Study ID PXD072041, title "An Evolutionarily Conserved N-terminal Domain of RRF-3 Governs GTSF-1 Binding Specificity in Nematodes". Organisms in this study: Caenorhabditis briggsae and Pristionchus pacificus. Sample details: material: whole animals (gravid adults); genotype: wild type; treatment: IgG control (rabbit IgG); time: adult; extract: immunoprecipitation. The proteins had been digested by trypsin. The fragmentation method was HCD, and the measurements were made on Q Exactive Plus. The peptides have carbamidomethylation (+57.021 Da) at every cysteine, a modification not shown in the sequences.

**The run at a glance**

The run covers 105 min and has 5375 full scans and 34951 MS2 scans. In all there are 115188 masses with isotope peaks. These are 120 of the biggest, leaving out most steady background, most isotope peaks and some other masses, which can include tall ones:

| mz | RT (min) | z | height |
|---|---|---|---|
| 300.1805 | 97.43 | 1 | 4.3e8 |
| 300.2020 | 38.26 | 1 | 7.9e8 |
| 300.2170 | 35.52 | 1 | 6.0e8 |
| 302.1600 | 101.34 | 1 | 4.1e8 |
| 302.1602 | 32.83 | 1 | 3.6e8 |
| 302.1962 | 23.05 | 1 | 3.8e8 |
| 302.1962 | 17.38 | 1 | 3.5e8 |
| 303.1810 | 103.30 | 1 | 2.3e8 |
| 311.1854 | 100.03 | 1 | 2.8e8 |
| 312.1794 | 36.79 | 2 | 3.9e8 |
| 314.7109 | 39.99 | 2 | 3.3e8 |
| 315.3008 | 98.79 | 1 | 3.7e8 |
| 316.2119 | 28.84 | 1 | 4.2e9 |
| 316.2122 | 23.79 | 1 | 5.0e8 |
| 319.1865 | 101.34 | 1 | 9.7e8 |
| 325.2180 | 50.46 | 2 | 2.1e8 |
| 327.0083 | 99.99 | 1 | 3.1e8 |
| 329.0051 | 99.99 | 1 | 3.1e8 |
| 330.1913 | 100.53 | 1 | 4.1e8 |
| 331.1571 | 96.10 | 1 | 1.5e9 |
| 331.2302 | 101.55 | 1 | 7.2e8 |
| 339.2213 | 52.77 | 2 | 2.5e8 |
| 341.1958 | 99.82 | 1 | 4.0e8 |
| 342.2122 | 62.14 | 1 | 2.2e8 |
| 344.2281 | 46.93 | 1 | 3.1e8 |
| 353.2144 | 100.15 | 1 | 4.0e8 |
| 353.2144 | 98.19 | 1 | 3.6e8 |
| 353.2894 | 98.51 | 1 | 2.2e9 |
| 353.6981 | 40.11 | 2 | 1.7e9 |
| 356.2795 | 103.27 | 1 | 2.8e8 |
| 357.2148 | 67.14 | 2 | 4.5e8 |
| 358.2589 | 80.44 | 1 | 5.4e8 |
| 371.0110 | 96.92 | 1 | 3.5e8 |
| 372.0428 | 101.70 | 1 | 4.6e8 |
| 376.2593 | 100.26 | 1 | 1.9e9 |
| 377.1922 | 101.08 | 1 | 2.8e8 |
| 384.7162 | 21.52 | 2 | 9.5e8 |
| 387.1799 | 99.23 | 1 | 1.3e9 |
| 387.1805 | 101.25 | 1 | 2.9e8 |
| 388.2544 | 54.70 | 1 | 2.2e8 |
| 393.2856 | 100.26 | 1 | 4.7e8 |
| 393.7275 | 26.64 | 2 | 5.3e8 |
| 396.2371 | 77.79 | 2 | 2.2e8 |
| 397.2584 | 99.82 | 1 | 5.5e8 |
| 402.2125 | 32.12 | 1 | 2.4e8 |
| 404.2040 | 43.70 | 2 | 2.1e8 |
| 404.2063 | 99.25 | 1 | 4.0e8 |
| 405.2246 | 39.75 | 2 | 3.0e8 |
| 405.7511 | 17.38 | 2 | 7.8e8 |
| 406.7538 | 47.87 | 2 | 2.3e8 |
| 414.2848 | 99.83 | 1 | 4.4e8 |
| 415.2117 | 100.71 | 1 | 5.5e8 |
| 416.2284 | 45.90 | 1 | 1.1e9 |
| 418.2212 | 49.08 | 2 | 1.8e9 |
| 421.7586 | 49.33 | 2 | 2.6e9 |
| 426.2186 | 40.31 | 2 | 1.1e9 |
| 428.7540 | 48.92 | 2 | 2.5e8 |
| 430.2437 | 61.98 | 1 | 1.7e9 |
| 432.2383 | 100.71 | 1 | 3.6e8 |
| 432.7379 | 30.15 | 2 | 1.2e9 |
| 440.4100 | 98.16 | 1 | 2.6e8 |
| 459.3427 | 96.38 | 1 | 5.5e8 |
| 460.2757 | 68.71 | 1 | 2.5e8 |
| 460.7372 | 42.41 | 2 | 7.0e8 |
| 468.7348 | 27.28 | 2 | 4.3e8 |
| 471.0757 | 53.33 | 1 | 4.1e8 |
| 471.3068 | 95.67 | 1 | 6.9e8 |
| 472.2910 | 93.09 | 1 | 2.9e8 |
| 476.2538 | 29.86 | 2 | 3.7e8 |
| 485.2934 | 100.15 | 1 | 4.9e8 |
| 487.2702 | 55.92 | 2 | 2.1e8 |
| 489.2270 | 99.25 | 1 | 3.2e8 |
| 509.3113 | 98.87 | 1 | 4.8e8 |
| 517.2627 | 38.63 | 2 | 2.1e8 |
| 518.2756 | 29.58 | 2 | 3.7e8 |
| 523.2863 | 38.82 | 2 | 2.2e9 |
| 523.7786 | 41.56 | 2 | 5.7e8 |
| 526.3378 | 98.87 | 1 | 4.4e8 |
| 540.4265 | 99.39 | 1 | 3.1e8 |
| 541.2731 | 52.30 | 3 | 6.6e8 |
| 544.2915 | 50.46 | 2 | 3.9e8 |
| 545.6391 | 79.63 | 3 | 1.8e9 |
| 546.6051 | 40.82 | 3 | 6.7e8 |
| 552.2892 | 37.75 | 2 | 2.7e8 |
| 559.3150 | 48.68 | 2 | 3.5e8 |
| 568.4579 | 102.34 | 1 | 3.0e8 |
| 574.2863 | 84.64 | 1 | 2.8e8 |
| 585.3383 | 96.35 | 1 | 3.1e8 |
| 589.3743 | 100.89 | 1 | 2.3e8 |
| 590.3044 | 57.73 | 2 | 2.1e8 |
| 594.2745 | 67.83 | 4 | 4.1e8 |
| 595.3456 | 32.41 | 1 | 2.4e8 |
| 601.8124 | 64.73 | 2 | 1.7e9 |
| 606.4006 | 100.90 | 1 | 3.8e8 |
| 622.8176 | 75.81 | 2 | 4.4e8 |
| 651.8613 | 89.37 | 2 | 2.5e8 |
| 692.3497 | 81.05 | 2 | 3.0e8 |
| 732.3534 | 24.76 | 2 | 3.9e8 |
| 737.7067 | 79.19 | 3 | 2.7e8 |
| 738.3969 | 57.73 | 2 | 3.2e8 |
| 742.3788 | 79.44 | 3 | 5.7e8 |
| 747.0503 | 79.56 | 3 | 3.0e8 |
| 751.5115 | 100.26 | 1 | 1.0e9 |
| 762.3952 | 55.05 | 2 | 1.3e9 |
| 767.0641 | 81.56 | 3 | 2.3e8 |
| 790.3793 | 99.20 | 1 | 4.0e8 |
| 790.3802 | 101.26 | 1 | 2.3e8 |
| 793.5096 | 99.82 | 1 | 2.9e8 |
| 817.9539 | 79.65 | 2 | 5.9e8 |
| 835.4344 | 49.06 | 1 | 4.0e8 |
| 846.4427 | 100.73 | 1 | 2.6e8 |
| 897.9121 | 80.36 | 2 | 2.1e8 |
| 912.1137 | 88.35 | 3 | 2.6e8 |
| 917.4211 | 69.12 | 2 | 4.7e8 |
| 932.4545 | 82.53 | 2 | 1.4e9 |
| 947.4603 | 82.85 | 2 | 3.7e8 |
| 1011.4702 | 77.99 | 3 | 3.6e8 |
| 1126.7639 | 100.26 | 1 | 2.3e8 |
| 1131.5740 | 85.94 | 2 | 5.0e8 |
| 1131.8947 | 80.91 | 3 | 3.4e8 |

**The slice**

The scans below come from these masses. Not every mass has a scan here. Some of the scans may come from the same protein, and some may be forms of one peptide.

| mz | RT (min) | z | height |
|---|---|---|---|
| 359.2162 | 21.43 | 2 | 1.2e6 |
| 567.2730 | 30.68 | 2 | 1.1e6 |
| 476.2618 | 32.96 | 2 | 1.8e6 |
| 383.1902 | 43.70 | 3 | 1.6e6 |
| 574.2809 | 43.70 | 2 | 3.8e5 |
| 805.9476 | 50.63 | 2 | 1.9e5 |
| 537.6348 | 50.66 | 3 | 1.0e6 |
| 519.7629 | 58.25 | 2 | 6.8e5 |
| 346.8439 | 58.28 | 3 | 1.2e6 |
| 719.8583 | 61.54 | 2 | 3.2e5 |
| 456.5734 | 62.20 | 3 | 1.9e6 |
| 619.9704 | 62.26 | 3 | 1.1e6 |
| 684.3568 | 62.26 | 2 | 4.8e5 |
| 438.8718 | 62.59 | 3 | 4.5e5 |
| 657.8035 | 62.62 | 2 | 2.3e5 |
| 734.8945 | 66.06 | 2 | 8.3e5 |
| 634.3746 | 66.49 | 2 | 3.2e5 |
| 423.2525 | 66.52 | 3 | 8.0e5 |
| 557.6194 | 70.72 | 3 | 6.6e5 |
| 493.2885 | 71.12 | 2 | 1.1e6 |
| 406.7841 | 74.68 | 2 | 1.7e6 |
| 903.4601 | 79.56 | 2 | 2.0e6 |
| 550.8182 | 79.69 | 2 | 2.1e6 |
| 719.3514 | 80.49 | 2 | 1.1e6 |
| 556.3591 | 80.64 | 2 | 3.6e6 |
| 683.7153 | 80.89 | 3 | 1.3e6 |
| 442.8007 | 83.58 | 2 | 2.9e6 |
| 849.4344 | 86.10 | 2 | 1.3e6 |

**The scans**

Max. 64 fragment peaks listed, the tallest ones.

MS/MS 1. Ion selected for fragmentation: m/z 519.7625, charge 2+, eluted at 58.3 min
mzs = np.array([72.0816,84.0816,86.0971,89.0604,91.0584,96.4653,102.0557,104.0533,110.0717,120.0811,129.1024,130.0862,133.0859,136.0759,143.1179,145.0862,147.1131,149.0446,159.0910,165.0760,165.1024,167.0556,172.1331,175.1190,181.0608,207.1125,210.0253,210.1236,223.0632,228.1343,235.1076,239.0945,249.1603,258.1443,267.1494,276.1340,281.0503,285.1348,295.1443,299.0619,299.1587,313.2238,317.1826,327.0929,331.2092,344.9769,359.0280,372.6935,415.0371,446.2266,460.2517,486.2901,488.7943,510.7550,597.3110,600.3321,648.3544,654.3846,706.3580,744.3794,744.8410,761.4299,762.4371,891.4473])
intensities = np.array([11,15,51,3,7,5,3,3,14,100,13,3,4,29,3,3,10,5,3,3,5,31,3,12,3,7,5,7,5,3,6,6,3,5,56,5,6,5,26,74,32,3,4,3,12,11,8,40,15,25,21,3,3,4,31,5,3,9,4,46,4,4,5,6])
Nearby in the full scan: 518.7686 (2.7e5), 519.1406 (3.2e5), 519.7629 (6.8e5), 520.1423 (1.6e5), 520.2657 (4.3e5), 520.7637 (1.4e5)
Ion assignments:
imm(V) 72.08
imm(E) 102.06
imm(H) 110.07
imm(F) 120.08
y1 175.12
a2 267.15
int FH 285.13
b2 295.14
y5^2 299.16
y3 331.21
y6^2 372.69
y7^2 446.23
y4 460.25
p-H2O^2 510.76
y5 597.31
y6 744.38
y7 891.45
Peptide matches:
1) FFFHEGVR, 0.99
Protein: Imb-3 (WBGene00111233, A0A454XY89, Pristionchus pacificus)

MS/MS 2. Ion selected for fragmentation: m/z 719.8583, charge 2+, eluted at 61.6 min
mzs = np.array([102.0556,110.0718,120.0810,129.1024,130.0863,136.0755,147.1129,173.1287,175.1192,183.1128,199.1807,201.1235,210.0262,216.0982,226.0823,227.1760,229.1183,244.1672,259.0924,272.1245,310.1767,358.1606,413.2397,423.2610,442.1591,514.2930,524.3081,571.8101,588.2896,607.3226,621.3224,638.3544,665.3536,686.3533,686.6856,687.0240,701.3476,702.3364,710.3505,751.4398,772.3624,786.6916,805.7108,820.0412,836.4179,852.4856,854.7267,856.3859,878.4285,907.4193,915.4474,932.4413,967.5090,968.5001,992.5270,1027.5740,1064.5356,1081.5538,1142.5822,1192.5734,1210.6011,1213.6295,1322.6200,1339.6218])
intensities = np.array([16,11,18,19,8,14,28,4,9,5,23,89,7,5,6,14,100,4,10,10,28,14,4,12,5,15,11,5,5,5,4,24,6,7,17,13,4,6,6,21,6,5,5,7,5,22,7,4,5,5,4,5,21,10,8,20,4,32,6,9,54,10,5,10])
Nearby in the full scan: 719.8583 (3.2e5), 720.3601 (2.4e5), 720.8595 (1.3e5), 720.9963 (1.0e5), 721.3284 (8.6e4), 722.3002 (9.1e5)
Ion assignments:
imm(E) 102.06
y1-H2O 129.10
y1-NH3 130.09
imm(Y) 136.08
y1 147.11
a2 201.12
int NT 216.10
b2 229.12
int EE 259.09
y2 310.18
b3 358.16
y3 423.26
y4 524.31
y5-NH3 621.32
y5 638.35
y6 751.44
y7 852.49
y8 967.51
y9-NH3 1064.54
y9 1081.55
y10-H2O 1192.57
y10 1210.60
y11-NH3 1322.62
Peptide matches:
1) VEENDTLNTLYK, 0.99
Protein: 10-formyltetrahydrofolate dehydrogenase (WBGene00098433, A0A2A6CAV1, Pristionchus pacificus)

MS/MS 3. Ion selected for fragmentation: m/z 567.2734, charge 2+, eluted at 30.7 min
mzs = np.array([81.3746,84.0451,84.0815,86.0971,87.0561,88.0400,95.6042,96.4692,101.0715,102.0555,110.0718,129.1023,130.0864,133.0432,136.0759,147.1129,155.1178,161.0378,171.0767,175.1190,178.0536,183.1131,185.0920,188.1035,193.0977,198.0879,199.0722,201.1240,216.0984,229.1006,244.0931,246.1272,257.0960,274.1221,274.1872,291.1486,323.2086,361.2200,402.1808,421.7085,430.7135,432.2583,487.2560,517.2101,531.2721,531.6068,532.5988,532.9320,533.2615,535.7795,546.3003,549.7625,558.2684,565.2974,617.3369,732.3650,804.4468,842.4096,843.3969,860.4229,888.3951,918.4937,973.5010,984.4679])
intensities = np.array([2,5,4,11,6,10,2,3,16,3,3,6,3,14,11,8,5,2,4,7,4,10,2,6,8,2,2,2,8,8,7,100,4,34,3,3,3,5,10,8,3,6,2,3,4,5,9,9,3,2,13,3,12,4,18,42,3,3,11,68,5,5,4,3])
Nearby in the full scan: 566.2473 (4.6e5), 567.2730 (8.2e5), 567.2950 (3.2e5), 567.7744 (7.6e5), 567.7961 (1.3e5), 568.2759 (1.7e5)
Ion assignments:
imm(Q-NH3) 84.05
imm(L/I) 86.10
imm(N) 87.06
imm(D) 88.04
imm(Q) 101.07
a1 133.04
y1 175.12
int QD-CO 216.10
int QD 244.09
a2 246.13
b2 274.12
y2 274.19
y3 361.22
b3 402.18
y8-H2O^2 421.71
y8^2 430.71
y4 432.26
y9^2 487.26
b4 517.21
y5 546.30
p-H2O^2 558.27
y6 617.34
y7 732.37
y8-H2O 842.41
y8-NH3 843.40
y8 860.42
y9 973.50
Peptide matches:
1) CLQDANASVR, 0.99
Protein: Imb-3 (WBGene00111233, A0A454XY89, Pristionchus pacificus)

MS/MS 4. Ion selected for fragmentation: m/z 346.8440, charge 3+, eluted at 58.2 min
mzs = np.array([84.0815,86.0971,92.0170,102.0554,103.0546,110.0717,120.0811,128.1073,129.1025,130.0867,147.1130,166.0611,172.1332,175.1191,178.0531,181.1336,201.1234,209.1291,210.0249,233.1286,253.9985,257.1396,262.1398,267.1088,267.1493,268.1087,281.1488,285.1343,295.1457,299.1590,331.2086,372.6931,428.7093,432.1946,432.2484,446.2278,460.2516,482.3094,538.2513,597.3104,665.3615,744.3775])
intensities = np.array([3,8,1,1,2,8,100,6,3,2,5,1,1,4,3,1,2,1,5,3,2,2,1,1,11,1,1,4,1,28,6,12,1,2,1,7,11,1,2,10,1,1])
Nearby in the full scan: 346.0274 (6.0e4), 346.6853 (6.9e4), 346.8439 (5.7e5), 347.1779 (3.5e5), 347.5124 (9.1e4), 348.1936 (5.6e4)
The same neutral mass as scan 1, at another charge and at about the same time. Shared peaks include that scan's y1, y3, y4, y5, y5^2, y6, y6^2 and y7^2.
Ion assignments:
imm(E) 102.06
imm(H) 110.07
imm(F) 120.08
y1 175.12
int FH-CO 257.14
int HE 267.11
a2 267.15
int FH 285.13
b2 295.15
y5^2 299.16
y3 331.21
y6^2 372.69
y7^2 446.23
y4 460.25
y5 597.31
y6 744.38
Peptide matches:
1) FFFHEGVR, 0.99
Protein: Imb-3 (WBGene00111233, A0A454XY89, Pristionchus pacificus)

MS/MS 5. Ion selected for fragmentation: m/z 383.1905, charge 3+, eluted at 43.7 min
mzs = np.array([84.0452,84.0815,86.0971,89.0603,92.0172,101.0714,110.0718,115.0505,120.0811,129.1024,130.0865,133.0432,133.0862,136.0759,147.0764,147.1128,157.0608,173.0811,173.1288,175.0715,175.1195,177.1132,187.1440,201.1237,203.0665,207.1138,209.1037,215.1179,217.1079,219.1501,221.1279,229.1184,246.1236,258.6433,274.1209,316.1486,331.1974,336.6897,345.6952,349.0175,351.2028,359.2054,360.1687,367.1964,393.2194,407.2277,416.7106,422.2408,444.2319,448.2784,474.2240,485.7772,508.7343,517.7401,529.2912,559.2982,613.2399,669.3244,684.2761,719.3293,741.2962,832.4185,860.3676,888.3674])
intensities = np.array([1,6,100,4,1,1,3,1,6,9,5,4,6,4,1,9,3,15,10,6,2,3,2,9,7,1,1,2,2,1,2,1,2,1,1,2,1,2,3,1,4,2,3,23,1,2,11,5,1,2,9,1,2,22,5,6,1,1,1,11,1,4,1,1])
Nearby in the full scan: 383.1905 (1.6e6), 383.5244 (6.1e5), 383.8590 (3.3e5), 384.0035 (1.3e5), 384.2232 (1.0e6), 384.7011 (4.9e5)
Ion assignments:
imm(K-NH3) 84.08
imm(L/I) 86.10
imm(H) 110.07
imm(F) 120.08
y1-H2O 129.10
y1-NH3 130.09
imm(C(cam)) 133.04
y1 147.11
a2 173.13
int SD-CO 175.07
b2 201.12
int SD 203.07
int HA 209.10
int DL 229.12
int LC 274.12
b3 316.15
y3 351.20
y6^2 360.17
y7^2 416.71
y4 422.24
y8^2 474.22
y9-H2O^2 508.73
y9^2 517.74
y5 559.30
y6 719.33
y7 832.42
Peptide matches:
1) ISDLCHAGFK, 0.99
Protein: Imb-3 (WBGene00111233, A0A454XY89, Pristionchus pacificus)

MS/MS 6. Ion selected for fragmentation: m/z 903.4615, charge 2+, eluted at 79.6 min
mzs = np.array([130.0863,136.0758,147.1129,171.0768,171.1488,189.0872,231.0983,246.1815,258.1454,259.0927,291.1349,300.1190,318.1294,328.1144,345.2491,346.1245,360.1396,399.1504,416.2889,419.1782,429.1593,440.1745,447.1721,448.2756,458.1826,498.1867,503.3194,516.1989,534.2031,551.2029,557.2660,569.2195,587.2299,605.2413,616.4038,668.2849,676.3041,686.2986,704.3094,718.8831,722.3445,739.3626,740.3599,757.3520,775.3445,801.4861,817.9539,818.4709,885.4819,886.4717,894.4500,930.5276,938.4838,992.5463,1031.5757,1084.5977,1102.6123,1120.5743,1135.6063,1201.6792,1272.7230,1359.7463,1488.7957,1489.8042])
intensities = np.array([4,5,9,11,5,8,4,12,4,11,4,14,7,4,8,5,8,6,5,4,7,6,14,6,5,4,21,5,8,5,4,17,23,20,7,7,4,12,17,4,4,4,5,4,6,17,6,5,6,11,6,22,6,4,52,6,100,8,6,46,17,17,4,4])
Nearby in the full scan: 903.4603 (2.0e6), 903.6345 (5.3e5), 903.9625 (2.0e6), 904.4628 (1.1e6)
Ion assignments:
y1-NH3 130.09
y1 147.11
b2-H2O 171.08
b2 189.09
int TE 231.10
y2 246.18
int SAV 258.15
int EE 259.09
b3-H2O 300.12
b3 318.13
int EES-H2O 328.11
y3 345.25
int EES 346.12
int TEE 360.14
y4 416.29
a4 419.18
b4-H2O 429.16
b4 447.17
y5 503.32
b5-H2O 516.20
b5 534.20
b6-H2O 587.23
b6 605.24
y6 616.40
b7-H2O 686.30
b7 704.31
b8 775.34
y8 801.49
p-H2O^2 894.45
y9 930.53
y10 1031.58
y11-H2O 1084.60
y11 1102.61
y12 1201.68
y13 1272.72
y14 1359.75
y15 1488.80
y15+i 1489.80
Peptide matches:
1) STEESAVATENAISAVVK, 0.99
Protein: Imb-3 (WBGene00111233, A0A454XY89, Pristionchus pacificus)

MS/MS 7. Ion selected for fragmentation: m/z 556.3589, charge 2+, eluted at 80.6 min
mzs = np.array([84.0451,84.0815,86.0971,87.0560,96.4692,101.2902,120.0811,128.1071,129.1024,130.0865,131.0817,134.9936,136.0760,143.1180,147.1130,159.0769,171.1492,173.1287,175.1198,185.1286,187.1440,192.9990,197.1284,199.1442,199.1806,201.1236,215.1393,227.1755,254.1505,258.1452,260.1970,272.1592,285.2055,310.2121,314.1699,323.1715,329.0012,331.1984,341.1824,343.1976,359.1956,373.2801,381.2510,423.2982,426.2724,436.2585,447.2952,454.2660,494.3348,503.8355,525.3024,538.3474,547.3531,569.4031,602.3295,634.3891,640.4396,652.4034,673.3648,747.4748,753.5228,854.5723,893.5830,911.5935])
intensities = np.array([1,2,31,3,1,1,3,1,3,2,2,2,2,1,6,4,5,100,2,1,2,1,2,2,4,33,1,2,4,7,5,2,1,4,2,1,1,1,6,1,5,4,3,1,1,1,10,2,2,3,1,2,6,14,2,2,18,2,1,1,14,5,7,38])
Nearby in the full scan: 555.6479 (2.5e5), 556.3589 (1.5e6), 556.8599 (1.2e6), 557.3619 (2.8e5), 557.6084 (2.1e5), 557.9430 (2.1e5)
Ion assignments:
imm(K-NH3) 84.08
imm(L/I) 86.10
y1-H2O 129.10
y1-NH3 130.09
int GT-CO 131.08
y1 147.11
int GT 159.08
a2 173.13
int LA 185.13
int TL-CO 187.14
int PV 197.13
int II-CO 199.18
b2 201.12
int TL 215.14
int II 227.18
int LGT-H2O 254.15
b3 258.15
y2 260.20
int LGT 272.16
y5^2 285.21
int PVI 310.21
a4 331.20
b4-H2O 341.18
int GTLA 343.20
b4 359.20
y3 373.28
int LAPV 381.25
int PVII 423.30
y9-H2O^2 447.30
b5-H2O 454.27
y10-H2O^2 503.84
b6-H2O 525.30
p-H2O^2 547.35
y5 569.40
y6 640.44
y7 753.52
y8 854.57
y9-H2O 893.58
y9 911.59
Peptide matches:
1) SLGTLAPVIIK, 0.99
Protein: Imb-3 (WBGene00111233, A0A454XY89, Pristionchus pacificus)

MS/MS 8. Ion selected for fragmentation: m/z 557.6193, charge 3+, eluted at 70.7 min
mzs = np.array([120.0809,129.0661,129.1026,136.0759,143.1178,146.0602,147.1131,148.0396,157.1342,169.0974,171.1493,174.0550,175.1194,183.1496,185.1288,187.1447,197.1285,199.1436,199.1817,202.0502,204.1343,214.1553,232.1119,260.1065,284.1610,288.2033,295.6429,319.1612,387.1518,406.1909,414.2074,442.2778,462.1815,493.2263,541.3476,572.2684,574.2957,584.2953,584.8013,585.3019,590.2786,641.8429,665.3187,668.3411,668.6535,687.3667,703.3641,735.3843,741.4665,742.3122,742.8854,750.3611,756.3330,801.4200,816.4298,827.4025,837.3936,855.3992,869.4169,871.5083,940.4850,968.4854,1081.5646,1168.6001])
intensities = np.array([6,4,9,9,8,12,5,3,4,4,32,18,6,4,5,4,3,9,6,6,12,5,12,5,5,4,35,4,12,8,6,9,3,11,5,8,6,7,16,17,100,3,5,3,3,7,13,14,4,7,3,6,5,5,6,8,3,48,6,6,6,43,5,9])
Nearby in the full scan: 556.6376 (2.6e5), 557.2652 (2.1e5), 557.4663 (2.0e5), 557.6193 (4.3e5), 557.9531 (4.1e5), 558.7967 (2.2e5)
Ion assignments:
imm(F) 120.08
y1-H2O 129.10
y1 147.11
y2 204.13
y6^2 295.64
y3 319.16
int PSSD 387.15
y4 406.19
y5 493.23
y6-H2O 572.27
y6 590.28
y7 703.36
b7 742.31
a8 827.40
b8-H2O 837.39
b8 855.40
a9 940.49
b9 968.49
b10 1081.56
Peptide matches:
1) VFAHDDGLLLPSSDGK, 0.99
Protein: 10-formyltetrahydrofolate dehydrogenase (WBGene00098433, A0A2A6CAV1, Pristionchus pacificus)

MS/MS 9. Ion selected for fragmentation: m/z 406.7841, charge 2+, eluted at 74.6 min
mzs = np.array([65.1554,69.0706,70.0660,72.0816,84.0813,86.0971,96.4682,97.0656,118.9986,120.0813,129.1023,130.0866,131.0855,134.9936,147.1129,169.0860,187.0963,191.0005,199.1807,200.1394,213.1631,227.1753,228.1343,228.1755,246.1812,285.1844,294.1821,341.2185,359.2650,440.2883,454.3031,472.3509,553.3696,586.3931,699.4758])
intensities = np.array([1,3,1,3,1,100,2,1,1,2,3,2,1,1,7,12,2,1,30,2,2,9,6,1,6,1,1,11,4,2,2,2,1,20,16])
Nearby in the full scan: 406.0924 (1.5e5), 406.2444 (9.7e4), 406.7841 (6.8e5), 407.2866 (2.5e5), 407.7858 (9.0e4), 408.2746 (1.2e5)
Ion assignments:
imm(V) 72.08
imm(K-NH3) 84.08
imm(L/I) 86.10
y1-H2O 129.10
y1-NH3 130.09
y1 147.11
a2 199.18
int LN-CO 200.14
b2 227.18
int LN 228.13
y2 246.18
y5-NH3^2 285.18
b3 341.22
y3 359.27
int NILV 440.29
b4 454.30
y4 472.35
y5 586.39
y6 699.48
Peptide matches:
1) ILNILVK, 0.99
Protein: Imb-3 (WBGene00111233, A0A454XY89, Pristionchus pacificus)

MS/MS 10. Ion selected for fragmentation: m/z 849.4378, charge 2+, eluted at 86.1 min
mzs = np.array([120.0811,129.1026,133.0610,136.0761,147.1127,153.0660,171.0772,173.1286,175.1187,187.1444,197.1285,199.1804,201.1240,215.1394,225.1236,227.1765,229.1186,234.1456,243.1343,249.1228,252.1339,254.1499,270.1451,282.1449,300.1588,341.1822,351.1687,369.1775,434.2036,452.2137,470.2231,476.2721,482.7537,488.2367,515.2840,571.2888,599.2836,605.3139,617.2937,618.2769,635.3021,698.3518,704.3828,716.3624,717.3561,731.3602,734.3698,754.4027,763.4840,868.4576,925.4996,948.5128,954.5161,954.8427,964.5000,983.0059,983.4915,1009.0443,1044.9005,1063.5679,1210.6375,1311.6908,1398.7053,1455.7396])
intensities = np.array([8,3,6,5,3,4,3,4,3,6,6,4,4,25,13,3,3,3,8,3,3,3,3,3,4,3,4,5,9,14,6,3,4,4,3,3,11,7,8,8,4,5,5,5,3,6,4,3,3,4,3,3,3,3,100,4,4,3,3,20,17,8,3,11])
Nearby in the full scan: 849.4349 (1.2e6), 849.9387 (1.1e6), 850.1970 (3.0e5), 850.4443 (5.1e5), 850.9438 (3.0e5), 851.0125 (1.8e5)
Ion assignments:
imm(F) 120.08
y1-H2O 129.10
imm(Y) 136.08
y1 147.11
int IS-CO 173.13
int VP 197.13
int IS 201.12
a2 215.14
b2-H2O 225.12
int VE 229.12
y2 234.15
b2 243.13
int TF 249.12
b3-H2O 282.14
b3 300.16
b4-H2O 369.18
b5-H2O 470.22
y4 476.27
y8^2 482.75
b5 488.24
y5 605.31
b6-H2O 617.29
int PYVEE 618.28
b6 635.30
y6 704.38
b7-H2O 716.36
int PYVEEI 731.36
b7 734.37
y8 964.50
y9 1063.57
y10 1210.64
y11 1311.69
y12 1398.71
y13 1455.74
Peptide matches:
1) ELGSTFVPYVEEISK, 0.99
Protein: Imb-3 (WBGene00111233, A0A454XY89, Pristionchus pacificus)

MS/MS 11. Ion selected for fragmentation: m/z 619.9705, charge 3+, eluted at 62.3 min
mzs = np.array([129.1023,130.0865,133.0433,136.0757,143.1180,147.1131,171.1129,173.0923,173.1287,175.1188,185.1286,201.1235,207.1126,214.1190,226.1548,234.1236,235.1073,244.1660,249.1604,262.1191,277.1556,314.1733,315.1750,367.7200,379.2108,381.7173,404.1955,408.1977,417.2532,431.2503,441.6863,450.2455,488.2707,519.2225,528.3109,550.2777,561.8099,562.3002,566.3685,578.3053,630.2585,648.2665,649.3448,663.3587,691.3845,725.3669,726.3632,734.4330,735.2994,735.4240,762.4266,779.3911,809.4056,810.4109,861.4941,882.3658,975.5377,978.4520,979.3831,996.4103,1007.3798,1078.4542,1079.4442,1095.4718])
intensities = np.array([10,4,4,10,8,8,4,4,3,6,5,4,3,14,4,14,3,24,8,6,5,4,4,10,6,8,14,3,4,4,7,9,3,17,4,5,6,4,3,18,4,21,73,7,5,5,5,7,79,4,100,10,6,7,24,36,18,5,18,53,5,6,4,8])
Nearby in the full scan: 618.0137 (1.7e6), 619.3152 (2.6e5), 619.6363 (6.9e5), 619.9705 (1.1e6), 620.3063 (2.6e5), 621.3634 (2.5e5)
Ion assignments:
y1-H2O 129.10
y1-NH3 130.09
imm(C(cam)) 133.04
a2 143.12
y1 147.11
b2 171.11
int AL 185.13
int FS-CO 207.11
int VN 214.12
y2-H2O 226.15
int NF-CO 234.12
int FS 235.11
y2 244.17
int NF 262.12
b4 379.21
b9^2 381.72
y3 404.20
b10^2 431.25
y7^2 441.69
b5 450.25
b11^2 488.27
y4 519.22
b12^2 561.81
b7 578.31
y5-H2O 630.26
y5 648.27
b8 649.34
a9 734.43
y6 735.30
b9 762.43
b10 861.49
y7 882.37
b11 975.54
y8-NH3 979.38
y8 996.41
y9-NH3 1078.45
y9 1095.47
Peptide matches:
1) VAAHAGAALVNFSEDCPK at M+1, 0.99
Protein: Imb-3 (WBGene00111233, A0A454XY89, Pristionchus pacificus)

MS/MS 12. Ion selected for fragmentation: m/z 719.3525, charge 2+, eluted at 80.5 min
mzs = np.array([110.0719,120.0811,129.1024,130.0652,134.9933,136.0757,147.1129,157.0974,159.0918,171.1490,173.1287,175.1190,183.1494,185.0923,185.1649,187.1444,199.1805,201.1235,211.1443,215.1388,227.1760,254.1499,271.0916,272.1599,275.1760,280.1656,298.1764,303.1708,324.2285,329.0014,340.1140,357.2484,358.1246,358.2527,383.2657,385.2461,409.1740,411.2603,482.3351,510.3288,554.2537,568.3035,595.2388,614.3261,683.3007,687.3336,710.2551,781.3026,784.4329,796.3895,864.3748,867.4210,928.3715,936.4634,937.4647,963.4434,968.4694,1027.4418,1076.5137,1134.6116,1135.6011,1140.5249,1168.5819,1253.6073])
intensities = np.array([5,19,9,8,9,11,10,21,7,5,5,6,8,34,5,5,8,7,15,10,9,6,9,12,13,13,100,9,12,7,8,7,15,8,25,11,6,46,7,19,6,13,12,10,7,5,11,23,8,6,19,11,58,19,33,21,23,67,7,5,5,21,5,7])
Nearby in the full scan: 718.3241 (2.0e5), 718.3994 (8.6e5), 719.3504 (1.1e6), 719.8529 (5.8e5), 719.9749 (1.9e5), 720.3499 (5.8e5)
Ion assignments:
imm(F) 120.08
y1-H2O 129.10
y1 147.11
a2 157.10
int PL-CO 183.15
b2 185.09
int LI-CO 199.18
int PL 211.14
int LI 227.18
b3-H2O 280.17
b3 298.18
int PLI 324.23
a4 383.27
y3 409.17
b4 411.26
a5 482.34
b5 510.33
y5 595.24
y7 781.30
y8-CH4SO 864.37
y8 928.37
y9-CH4SO 963.44
y9 1027.44
y10 1140.52
y11 1253.61
Peptide matches:
1) SPLIVFADADM(+15.99)DK, 0.99
Protein: 10-formyltetrahydrofolate dehydrogenase (WBGene00098433, A0A2A6CAV1, Pristionchus pacificus)

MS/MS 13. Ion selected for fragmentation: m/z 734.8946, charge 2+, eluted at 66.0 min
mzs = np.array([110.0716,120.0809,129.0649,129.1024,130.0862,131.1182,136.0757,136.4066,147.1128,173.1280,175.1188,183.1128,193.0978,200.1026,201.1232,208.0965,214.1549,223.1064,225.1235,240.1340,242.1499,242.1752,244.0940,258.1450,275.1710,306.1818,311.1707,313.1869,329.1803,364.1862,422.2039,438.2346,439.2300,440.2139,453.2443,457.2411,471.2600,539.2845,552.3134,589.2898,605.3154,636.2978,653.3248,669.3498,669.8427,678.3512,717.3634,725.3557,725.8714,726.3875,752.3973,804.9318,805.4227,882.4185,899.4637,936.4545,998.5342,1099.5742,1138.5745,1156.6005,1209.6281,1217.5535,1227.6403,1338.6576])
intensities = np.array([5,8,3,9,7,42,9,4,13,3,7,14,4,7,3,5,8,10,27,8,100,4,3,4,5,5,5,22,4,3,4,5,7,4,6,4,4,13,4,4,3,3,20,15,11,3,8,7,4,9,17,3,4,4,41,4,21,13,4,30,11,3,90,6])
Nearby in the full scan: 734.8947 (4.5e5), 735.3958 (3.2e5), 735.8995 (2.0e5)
Ion assignments:
imm(F) 120.08
int AG 129.06
y1-H2O 129.10
y1-NH3 130.09
imm(Y) 136.08
y1 147.11
int TV-CO 173.13
int TV-H2O 183.11
int QA 200.10
int TV 201.12
a2 214.15
b2-NH3 225.12
b2 242.15
y2-NH3 258.15
y2 275.17
b3 313.19
int AGTV 329.18
y3 438.23
b5-H2O 453.24
b5 471.26
y4 539.28
b6-H2O 552.31
y11-H2O^2 605.32
y5-NH3 636.30
y5 653.32
y12-H2O^2 669.35
y12-NH3^2 669.84
y12^2 678.35
y6 752.40
y7 899.46
y8 998.53
y9 1099.57
y10 1156.60
y11-H2O 1209.63
y11 1227.64
y12-NH3 1338.66
Peptide matches:
1) IQAGTVFVNTYQK, 0.99
Protein: 10-formyltetrahydrofolate dehydrogenase (WBGene00098433, A0A2A6CAV1, Pristionchus pacificus)

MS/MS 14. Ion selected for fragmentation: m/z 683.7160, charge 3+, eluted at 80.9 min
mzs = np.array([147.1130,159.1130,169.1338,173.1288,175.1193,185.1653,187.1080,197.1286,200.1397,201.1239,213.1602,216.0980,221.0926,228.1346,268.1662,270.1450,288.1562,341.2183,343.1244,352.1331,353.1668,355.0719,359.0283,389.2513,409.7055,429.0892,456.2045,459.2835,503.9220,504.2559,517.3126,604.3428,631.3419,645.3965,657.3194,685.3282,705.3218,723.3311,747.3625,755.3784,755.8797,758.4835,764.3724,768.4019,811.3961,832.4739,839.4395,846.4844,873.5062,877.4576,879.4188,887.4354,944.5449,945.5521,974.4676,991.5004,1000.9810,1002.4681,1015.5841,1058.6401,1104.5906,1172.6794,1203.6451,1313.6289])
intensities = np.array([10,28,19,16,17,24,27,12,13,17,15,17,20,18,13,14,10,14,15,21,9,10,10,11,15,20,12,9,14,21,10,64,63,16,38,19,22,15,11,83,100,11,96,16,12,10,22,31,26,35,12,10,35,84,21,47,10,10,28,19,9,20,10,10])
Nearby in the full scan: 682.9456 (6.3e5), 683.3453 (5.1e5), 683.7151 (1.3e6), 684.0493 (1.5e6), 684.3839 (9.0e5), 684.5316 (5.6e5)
Ion assignments:
y1 175.12
a2 185.17
b2 213.16
b3 341.22
y3 389.25
y4 517.31
y5 604.34
y6 764.37
b8 846.48
y7 877.46
b9 945.55
y8-NH3 974.47
y8 991.50
b10 1058.64
y9 1104.59
b11 1172.68
y10 1203.65
Peptide matches:
1) VLQPHLSAVINLCSQTIR, 0.99
Protein: Imb-3 (WBGene00111233, A0A454XY89, Pristionchus pacificus)

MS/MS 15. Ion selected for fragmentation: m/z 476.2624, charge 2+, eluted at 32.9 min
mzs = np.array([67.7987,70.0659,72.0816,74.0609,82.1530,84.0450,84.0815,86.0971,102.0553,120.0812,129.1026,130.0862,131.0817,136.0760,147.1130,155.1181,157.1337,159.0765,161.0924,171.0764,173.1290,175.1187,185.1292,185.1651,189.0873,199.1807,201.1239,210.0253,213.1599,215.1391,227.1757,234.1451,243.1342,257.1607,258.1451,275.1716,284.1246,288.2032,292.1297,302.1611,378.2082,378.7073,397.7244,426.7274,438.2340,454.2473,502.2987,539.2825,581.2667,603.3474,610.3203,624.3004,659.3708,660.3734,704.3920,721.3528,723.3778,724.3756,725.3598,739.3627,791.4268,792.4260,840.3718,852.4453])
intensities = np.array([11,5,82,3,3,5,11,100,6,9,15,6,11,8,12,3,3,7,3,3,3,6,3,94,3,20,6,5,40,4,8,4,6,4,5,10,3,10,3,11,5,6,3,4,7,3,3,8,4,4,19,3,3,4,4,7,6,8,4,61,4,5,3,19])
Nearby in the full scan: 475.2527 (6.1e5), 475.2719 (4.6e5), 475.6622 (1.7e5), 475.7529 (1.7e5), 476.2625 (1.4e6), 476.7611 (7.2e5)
Ion assignments:
imm(V) 72.08
imm(T) 74.06
imm(E-H2O) 84.05
imm(K-NH3) 84.08
imm(L/I) 86.10
imm(E) 102.06
y1-H2O 129.10
y1-NH3 130.09
imm(Y) 136.08
y1 147.11
a2 185.17
b2 213.16
int LE-CO 215.14
int LE 243.13
y2-H2O 257.16
y2-NH3 258.15
y2 275.17
int YQ 292.13
y7^2 426.73
y3 438.23
y4 539.28
y5 610.32
y6-H2O 721.35
y6 739.36
y7 852.45
Peptide matches:
1) VLEATYQK, 0.99
Protein: Imb-3 (WBGene00111233, A0A454XY89, Pristionchus pacificus)

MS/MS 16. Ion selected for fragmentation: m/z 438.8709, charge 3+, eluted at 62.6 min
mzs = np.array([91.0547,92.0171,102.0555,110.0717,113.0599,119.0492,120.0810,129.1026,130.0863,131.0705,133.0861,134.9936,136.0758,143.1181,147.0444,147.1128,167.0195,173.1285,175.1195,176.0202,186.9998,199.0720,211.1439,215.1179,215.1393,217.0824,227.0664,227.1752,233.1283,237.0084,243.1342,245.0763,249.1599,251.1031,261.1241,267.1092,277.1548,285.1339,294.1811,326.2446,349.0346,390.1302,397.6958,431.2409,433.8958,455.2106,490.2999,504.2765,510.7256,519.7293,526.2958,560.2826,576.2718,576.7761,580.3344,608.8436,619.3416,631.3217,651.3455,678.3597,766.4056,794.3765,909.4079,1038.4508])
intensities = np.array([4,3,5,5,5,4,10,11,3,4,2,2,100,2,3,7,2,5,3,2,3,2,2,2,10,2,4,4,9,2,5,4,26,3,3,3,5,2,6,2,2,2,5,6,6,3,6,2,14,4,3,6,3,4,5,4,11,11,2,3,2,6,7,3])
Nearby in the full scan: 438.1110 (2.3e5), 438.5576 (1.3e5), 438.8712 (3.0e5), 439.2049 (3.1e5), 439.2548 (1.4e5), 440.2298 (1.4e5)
Ion assignments:
imm(E) 102.06
imm(H) 110.07
imm(F) 120.08
y1-H2O 129.10
y1-NH3 130.09
imm(Y) 136.08
y1 147.11
int LE-CO 215.14
int ED-CO 217.08
int ED-H2O 227.07
int LE 243.13
int ED 245.08
a2 249.16
int EH 267.11
b2 277.15
int HF 285.13
y2 294.18
y6^2 397.70
y3 431.24
y7^2 455.21
y8-H2O^2 510.73
y8^2 519.73
y4 560.28
y9^2 576.27
y9^2+i 576.78
y5 631.32
y6 794.38
y7 909.41
y8 1038.45
Peptide matches:
1) YLEDYAEHFK, 0.99
Protein: Flavin-containing monooxygenase (WBGene00111496, A0A2A6BCC3, Pristionchus pacificus)

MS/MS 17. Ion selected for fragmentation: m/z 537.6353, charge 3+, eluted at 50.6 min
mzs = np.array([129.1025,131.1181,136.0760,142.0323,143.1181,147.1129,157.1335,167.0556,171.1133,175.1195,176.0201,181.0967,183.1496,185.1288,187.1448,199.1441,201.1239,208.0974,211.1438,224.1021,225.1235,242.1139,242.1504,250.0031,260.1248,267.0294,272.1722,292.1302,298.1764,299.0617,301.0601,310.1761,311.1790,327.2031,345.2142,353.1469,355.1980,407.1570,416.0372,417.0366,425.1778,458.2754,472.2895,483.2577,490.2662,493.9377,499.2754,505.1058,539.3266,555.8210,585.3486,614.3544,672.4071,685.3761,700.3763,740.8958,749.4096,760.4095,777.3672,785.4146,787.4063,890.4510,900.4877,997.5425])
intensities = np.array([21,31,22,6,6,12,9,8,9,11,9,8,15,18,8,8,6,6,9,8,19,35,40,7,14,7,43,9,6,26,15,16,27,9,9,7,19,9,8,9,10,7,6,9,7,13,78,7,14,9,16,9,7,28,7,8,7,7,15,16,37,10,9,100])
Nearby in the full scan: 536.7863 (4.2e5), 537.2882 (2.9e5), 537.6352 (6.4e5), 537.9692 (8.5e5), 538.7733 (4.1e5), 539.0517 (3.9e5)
Ion assignments:
y1-H2O 129.10
y1 147.11
b2-NH3 225.12
int GTT-H2O 242.11
b2 242.15
int GTT 260.12
int PIS 298.18
b5-H2O 483.26
y9-H2O^2 490.27
y9^2 499.28
y10^2 555.82
y5 585.35
b6 614.35
y13^2 685.38
y6 700.38
y14-NH3^2 740.90
y14^2 749.41
y7 787.41
y8 900.49
y9 997.54
Peptide matches:
1) IQGTTIPISDARPNK, 0.99
Protein: 10-formyltetrahydrofolate dehydrogenase (WBGene00098433, A0A2A6CAV1, Pristionchus pacificus)

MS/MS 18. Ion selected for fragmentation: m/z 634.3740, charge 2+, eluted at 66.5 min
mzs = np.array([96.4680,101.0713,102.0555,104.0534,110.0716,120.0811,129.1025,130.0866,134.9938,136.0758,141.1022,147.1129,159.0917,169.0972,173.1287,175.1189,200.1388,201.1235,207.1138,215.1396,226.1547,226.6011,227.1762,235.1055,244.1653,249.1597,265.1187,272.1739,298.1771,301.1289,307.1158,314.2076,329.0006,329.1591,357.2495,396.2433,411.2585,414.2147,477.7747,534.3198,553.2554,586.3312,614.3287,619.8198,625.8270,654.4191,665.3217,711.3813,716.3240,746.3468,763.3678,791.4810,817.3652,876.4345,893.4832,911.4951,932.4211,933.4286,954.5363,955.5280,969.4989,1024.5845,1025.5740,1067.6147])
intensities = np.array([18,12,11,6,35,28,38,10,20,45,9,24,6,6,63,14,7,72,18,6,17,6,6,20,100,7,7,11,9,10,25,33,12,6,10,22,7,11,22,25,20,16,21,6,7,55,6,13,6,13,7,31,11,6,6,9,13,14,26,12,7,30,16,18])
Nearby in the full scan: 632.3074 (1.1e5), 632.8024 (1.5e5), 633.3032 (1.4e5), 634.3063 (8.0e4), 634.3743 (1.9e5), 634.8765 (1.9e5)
Ion assignments:
imm(H) 110.07
y1-H2O 129.10
y1-NH3 130.09
imm(Y) 136.08
y1 147.11
a2 173.13
b2 201.12
y2-H2O 226.15
int II 227.18
y2 244.17
int PSI 298.18
int YH 301.13
b3 314.21
y3 357.25
y7^2 396.24
int PSIL 411.26
int IYH 414.21
y8^2 477.77
y9^2 534.32
a5 586.33
b5 614.33
y6 654.42
b6 711.38
y7 791.48
b8-H2O 893.48
b8 911.50
y8 954.54
b9 1024.58
y9 1067.61
Peptide matches:
1) SIIYHPSILPK, 0.99
Protein: 10-formyltetrahydrofolate dehydrogenase (WBGene00098433, A0A2A6CAV1, Pristionchus pacificus)

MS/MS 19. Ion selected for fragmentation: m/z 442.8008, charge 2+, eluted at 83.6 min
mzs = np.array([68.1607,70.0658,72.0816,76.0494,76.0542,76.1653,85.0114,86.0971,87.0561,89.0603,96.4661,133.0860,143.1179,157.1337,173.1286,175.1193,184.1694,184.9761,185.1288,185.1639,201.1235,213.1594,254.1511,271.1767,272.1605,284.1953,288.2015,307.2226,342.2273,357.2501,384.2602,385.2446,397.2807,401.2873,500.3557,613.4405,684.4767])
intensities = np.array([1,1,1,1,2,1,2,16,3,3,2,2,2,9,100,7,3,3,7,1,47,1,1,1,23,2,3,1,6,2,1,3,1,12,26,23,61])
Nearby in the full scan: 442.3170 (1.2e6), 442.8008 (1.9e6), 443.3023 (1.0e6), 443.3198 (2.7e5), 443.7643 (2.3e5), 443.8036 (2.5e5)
Ion assignments:
imm(V) 72.08
imm(L/I) 86.10
int LA-CO 157.13
a2 173.13
y1 175.12
int LA 185.13
int LV-CO 185.16
b2 201.12
int LV 213.16
b3-H2O 254.15
y2-NH3 271.18
b3 272.16
int ALV 284.20
y2 288.20
y5^2 307.22
a4 357.25
y3-NH3 384.26
b4 385.24
int LALV 397.28
y3 401.29
y4 500.36
y5 613.44
y6 684.48
Peptide matches:
1) SLALVLLR, 0.99
Protein: Imb-3 (WBGene00111233, A0A454XY89, Pristionchus pacificus)

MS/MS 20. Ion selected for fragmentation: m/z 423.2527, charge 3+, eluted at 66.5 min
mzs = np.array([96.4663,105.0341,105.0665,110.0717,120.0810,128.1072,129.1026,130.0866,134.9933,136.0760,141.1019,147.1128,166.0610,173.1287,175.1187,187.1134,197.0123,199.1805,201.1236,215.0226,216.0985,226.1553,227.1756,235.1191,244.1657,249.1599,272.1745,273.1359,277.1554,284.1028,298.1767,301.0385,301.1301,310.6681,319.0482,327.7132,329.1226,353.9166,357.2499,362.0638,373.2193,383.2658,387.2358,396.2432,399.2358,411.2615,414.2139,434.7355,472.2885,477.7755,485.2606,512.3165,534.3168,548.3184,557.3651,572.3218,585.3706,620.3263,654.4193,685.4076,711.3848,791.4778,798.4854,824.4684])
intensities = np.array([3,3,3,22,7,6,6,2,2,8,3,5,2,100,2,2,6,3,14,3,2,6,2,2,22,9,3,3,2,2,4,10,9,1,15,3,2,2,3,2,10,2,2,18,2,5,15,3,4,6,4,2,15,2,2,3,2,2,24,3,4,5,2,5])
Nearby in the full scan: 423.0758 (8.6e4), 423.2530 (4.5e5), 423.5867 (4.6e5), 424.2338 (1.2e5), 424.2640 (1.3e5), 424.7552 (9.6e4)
Same neutral mass as scan 18, at another charge and at about the same time. Shared peaks include scan 18's y1, y2, y3, y6, y7, y7^2, y8^2 and y9^2.
Ion assignments:
imm(H) 110.07
y1-H2O 129.10
y1-NH3 130.09
imm(Y) 136.08
y1 147.11
a2 173.13
int II-CO 199.18
b2 201.12
y2-H2O 226.16
int II 227.18
int HP 235.12
y2 244.17
int IY-CO 249.16
int YH-CO 273.14
int IY 277.16
int PSI 298.18
int YH 301.13
y6^2 327.71
y3 357.25
y7-H2O^2 387.24
y7^2 396.24
int PSIL 411.26
int IYH 414.21
y8^2 477.78
y9^2 534.32
y5 557.37
y6 654.42
b6 711.38
y7 791.48
Peptide matches:
1) SIIYHPSILPK, 0.99
Protein: 10-formyltetrahydrofolate dehydrogenase (WBGene00098433, A0A2A6CAV1, Pristionchus pacificus)

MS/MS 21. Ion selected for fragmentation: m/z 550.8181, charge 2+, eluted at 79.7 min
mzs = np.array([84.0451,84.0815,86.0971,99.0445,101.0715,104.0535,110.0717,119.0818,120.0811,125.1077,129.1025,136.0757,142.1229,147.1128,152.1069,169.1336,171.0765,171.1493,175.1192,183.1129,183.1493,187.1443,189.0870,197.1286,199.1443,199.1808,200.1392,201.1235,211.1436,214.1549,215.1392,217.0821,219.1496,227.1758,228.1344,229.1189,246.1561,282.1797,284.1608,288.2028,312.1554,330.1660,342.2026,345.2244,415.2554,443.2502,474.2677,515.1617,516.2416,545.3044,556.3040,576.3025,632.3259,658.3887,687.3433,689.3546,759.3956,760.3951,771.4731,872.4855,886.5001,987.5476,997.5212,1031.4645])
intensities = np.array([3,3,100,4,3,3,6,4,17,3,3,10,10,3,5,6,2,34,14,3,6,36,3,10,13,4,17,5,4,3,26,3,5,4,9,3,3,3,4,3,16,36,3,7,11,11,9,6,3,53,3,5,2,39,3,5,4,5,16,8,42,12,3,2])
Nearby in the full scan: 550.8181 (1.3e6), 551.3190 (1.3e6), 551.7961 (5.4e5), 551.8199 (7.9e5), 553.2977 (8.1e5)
Ion assignments:
imm(E-H2O) 84.05
imm(L/I) 86.10
y1 175.12
a2 187.14
int TD-CO 189.09
b2-H2O 197.13
int LI-CO 199.18
int DL-CO 201.12
b2 215.14
int TD 217.08
int LI 227.18
int DL 229.12
y2 246.16
b3-H2O 312.16
b3 330.17
int DLI 342.20
y3 345.22
a4 415.26
b4 443.25
y4 474.27
y5 545.30
y6 658.39
y7 771.47
y8 886.50
y9 987.55
Peptide matches:
1) LTDLIAEVAR, 0.99
Protein: Imb-3 (WBGene00111233, A0A454XY89, Pristionchus pacificus)

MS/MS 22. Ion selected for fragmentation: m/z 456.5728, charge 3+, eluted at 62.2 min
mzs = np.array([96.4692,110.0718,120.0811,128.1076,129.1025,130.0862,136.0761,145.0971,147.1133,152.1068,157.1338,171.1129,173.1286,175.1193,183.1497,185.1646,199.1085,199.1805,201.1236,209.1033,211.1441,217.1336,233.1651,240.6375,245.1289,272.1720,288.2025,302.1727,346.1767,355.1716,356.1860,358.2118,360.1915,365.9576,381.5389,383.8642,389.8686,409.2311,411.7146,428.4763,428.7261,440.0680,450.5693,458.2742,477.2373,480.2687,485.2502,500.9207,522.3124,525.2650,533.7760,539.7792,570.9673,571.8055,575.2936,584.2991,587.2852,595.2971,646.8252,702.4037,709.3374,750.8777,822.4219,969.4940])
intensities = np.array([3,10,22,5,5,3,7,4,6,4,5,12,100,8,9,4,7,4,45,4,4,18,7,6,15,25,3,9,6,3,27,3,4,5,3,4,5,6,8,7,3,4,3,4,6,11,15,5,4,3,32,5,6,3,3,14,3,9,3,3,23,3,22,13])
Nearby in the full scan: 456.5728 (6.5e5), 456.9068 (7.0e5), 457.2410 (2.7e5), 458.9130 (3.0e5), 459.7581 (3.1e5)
Ion assignments:
imm(H) 110.07
imm(F) 120.08
int TP-CO 171.11
a2 173.13
y1 175.12
int TP 199.11
b2 201.12
int AH 209.10
int PF-CO 217.13
y4^2 240.64
int PF 245.13
y2 272.17
b3 302.17
int TPF 346.18
y6^2 355.17
y9^3 356.19
int PFL 358.21
y10^3 389.87
y3 409.23
y7^2 411.71
p-H2O^3 450.57
y4 480.27
y8^2 485.25
y9-NH3^2 525.27
y9^2 533.78
y10-H2O^2 575.29
y10^2 584.30
int PFLND 587.29
y5 595.30
y6 709.34
y7 822.42
y8 969.49
Peptide matches:
1) SITPFLNDAHPR, 0.99
Protein: Imb-3 (WBGene00111233, A0A454XY89, Pristionchus pacificus)

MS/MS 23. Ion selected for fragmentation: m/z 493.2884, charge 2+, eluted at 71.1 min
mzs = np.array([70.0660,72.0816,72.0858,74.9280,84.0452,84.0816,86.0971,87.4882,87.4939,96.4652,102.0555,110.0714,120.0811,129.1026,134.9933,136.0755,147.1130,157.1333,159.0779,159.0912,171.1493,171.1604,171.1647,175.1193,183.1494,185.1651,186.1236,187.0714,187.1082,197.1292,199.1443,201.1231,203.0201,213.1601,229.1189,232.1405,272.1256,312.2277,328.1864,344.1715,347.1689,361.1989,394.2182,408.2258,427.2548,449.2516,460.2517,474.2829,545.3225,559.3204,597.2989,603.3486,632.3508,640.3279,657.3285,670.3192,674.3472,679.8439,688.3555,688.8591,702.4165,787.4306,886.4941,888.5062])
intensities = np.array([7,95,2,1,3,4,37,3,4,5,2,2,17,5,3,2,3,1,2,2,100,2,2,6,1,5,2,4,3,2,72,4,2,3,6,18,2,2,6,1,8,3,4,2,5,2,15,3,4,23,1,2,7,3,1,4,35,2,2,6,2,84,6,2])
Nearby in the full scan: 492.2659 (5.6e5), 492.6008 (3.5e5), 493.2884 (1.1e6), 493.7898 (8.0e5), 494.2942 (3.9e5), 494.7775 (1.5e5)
Ion assignments:
imm(V) 72.08
imm(L/I) 86.10
a2 171.15
y1 175.12
int VL-CO 185.17
b2 199.14
int LD-CO 201.12
int VL 213.16
int LD 229.12
y2 232.14
b3 312.23
int VLD 328.19
y3 347.17
y7^2 394.22
b4 427.25
y4 460.25
y5 559.32
y6 674.35
y7 787.43
y8 886.49
Peptide matches:
1) VVLDVIDGR, 0.99
Protein: Flavin-containing monooxygenase (WBGene00111496, A0A2A6BCC3, Pristionchus pacificus)

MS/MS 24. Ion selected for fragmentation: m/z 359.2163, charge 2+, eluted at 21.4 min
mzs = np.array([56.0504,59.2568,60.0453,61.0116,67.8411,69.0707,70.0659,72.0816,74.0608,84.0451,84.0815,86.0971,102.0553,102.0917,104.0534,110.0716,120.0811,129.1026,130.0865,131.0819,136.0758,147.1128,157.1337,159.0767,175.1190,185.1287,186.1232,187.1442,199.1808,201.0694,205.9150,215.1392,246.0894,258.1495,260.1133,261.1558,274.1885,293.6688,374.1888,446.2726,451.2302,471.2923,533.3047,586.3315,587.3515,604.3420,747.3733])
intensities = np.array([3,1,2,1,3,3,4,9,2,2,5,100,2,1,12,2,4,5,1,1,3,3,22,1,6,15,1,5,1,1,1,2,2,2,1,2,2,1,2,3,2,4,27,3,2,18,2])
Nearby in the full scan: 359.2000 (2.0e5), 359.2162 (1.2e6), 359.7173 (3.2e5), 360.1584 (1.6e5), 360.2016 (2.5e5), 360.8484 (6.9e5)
Ion assignments:
imm(S) 60.05
imm(T) 74.06
imm(L/I) 86.10
int AS-CO 131.08
a2 157.13
int AS 159.08
y1 175.12
b2 185.13
int TI-CO 187.14
int TI 215.14
y5-H2O^2 258.15
y6-H2O^2 293.67
y4 446.27
y5 533.30
y6-H2O 586.33
y6 604.34
Peptide matches:
1) IASGTIR, 0.60
2) another sequence or form, 0.40
Protein: Flavin-containing monooxygenase (WBGene00111496, A0A2A6BCC3, Pristionchus pacificus), if the peptide is right

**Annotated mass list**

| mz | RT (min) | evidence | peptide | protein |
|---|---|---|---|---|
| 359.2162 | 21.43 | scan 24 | IASGTIR (uncertain) | Flavin-containing monooxygenase (A0A2A6BCC3), if the peptide is right |
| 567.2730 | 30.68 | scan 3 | CLQDANASVR | Imb-3 (A0A454XY89) |
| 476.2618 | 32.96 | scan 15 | VLEATYQK | Imb-3 (A0A454XY89) |
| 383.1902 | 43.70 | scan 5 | ISDLCHAGFK | Imb-3 (A0A454XY89) |
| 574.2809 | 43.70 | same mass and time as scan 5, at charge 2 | ISDLCHAGFK | Imb-3 (A0A454XY89) |
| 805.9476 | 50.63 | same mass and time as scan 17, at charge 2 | IQGTTIPISDARPNK | 10-formyltetrahydrofolate dehydrogenase (A0A2A6CAV1) |
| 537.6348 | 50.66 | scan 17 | IQGTTIPISDARPNK | 10-formyltetrahydrofolate dehydrogenase (A0A2A6CAV1) |
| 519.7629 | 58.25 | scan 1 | FFFHEGVR | Imb-3 (A0A454XY89) |
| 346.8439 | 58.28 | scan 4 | FFFHEGVR | Imb-3 (A0A454XY89) |
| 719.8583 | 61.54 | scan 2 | VEENDTLNTLYK | 10-formyltetrahydrofolate dehydrogenase (A0A2A6CAV1) |
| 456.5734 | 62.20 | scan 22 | SITPFLNDAHPR | Imb-3 (A0A454XY89) |
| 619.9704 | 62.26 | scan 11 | VAAHAGAALVNFSEDCPK at M+1 | Imb-3 (A0A454XY89) |
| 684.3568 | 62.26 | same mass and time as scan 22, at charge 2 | SITPFLNDAHPR | Imb-3 (A0A454XY89) |
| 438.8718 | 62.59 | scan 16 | YLEDYAEHFK | Flavin-containing monooxygenase (A0A2A6BCC3) |
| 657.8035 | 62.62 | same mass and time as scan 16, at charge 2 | YLEDYAEHFK | Flavin-containing monooxygenase (A0A2A6BCC3) |
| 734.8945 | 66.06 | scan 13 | IQAGTVFVNTYQK | 10-formyltetrahydrofolate dehydrogenase (A0A2A6CAV1) |
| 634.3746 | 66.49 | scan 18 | SIIYHPSILPK | 10-formyltetrahydrofolate dehydrogenase (A0A2A6CAV1) |
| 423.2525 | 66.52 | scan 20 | SIIYHPSILPK | 10-formyltetrahydrofolate dehydrogenase (A0A2A6CAV1) |
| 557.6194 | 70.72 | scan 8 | VFAHDDGLLLPSSDGK | 10-formyltetrahydrofolate dehydrogenase (A0A2A6CAV1) |
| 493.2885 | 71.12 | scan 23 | VVLDVIDGR | Flavin-containing monooxygenase (A0A2A6BCC3) |
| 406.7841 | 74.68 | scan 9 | ILNILVK | Imb-3 (A0A454XY89) |
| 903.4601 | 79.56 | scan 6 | STEESAVATENAISAVVK | Imb-3 (A0A454XY89) |
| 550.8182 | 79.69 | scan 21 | LTDLIAEVAR | Imb-3 (A0A454XY89) |
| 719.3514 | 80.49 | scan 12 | SPLIVFADADM(+15.99)DK | 10-formyltetrahydrofolate dehydrogenase (A0A2A6CAV1) |
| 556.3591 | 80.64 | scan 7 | SLGTLAPVIIK | Imb-3 (A0A454XY89) |
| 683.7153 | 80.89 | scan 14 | VLQPHLSAVINLCSQTIR | Imb-3 (A0A454XY89) |
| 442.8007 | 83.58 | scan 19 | SLALVLLR | Imb-3 (A0A454XY89) |
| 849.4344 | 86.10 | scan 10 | ELGSTFVPYVEEISK | Imb-3 (A0A454XY89) |

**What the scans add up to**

- Scans 1, 3, 4, 5, 6, 7, 9, 10, 11, 14, 15, 19, 21 and 22: 13 peptides of Imb-3 (WBGene00111233, A0A454XY89, Pristionchus pacificus). These scans cover residues 59-66, 108-117, 180-189, 212-222, 251-268, 408-419, 463-480, 497-504, 691-705, 713-720, 844-853, 964-981 and 1041-1047 of its 1105 residues.
- Scans 2, 8, 12, 13, 17, 18 and 20: 6 peptides of 10-formyltetrahydrofolate dehydrogenase (WBGene00098433, A0A2A6CAV1, Pristionchus pacificus). These scans cover residues 107-117, 159-170, 278-293, 544-558, 682-694 and 857-869 of its 906 residues.
- Scans 16 and 23: 2 peptides of Flavin-containing monooxygenase (WBGene00111496, A0A2A6BCC3, Pristionchus pacificus). These scans cover residues 98-107 and 399-407 of its 2643 residues. Scan 24 may belong here too.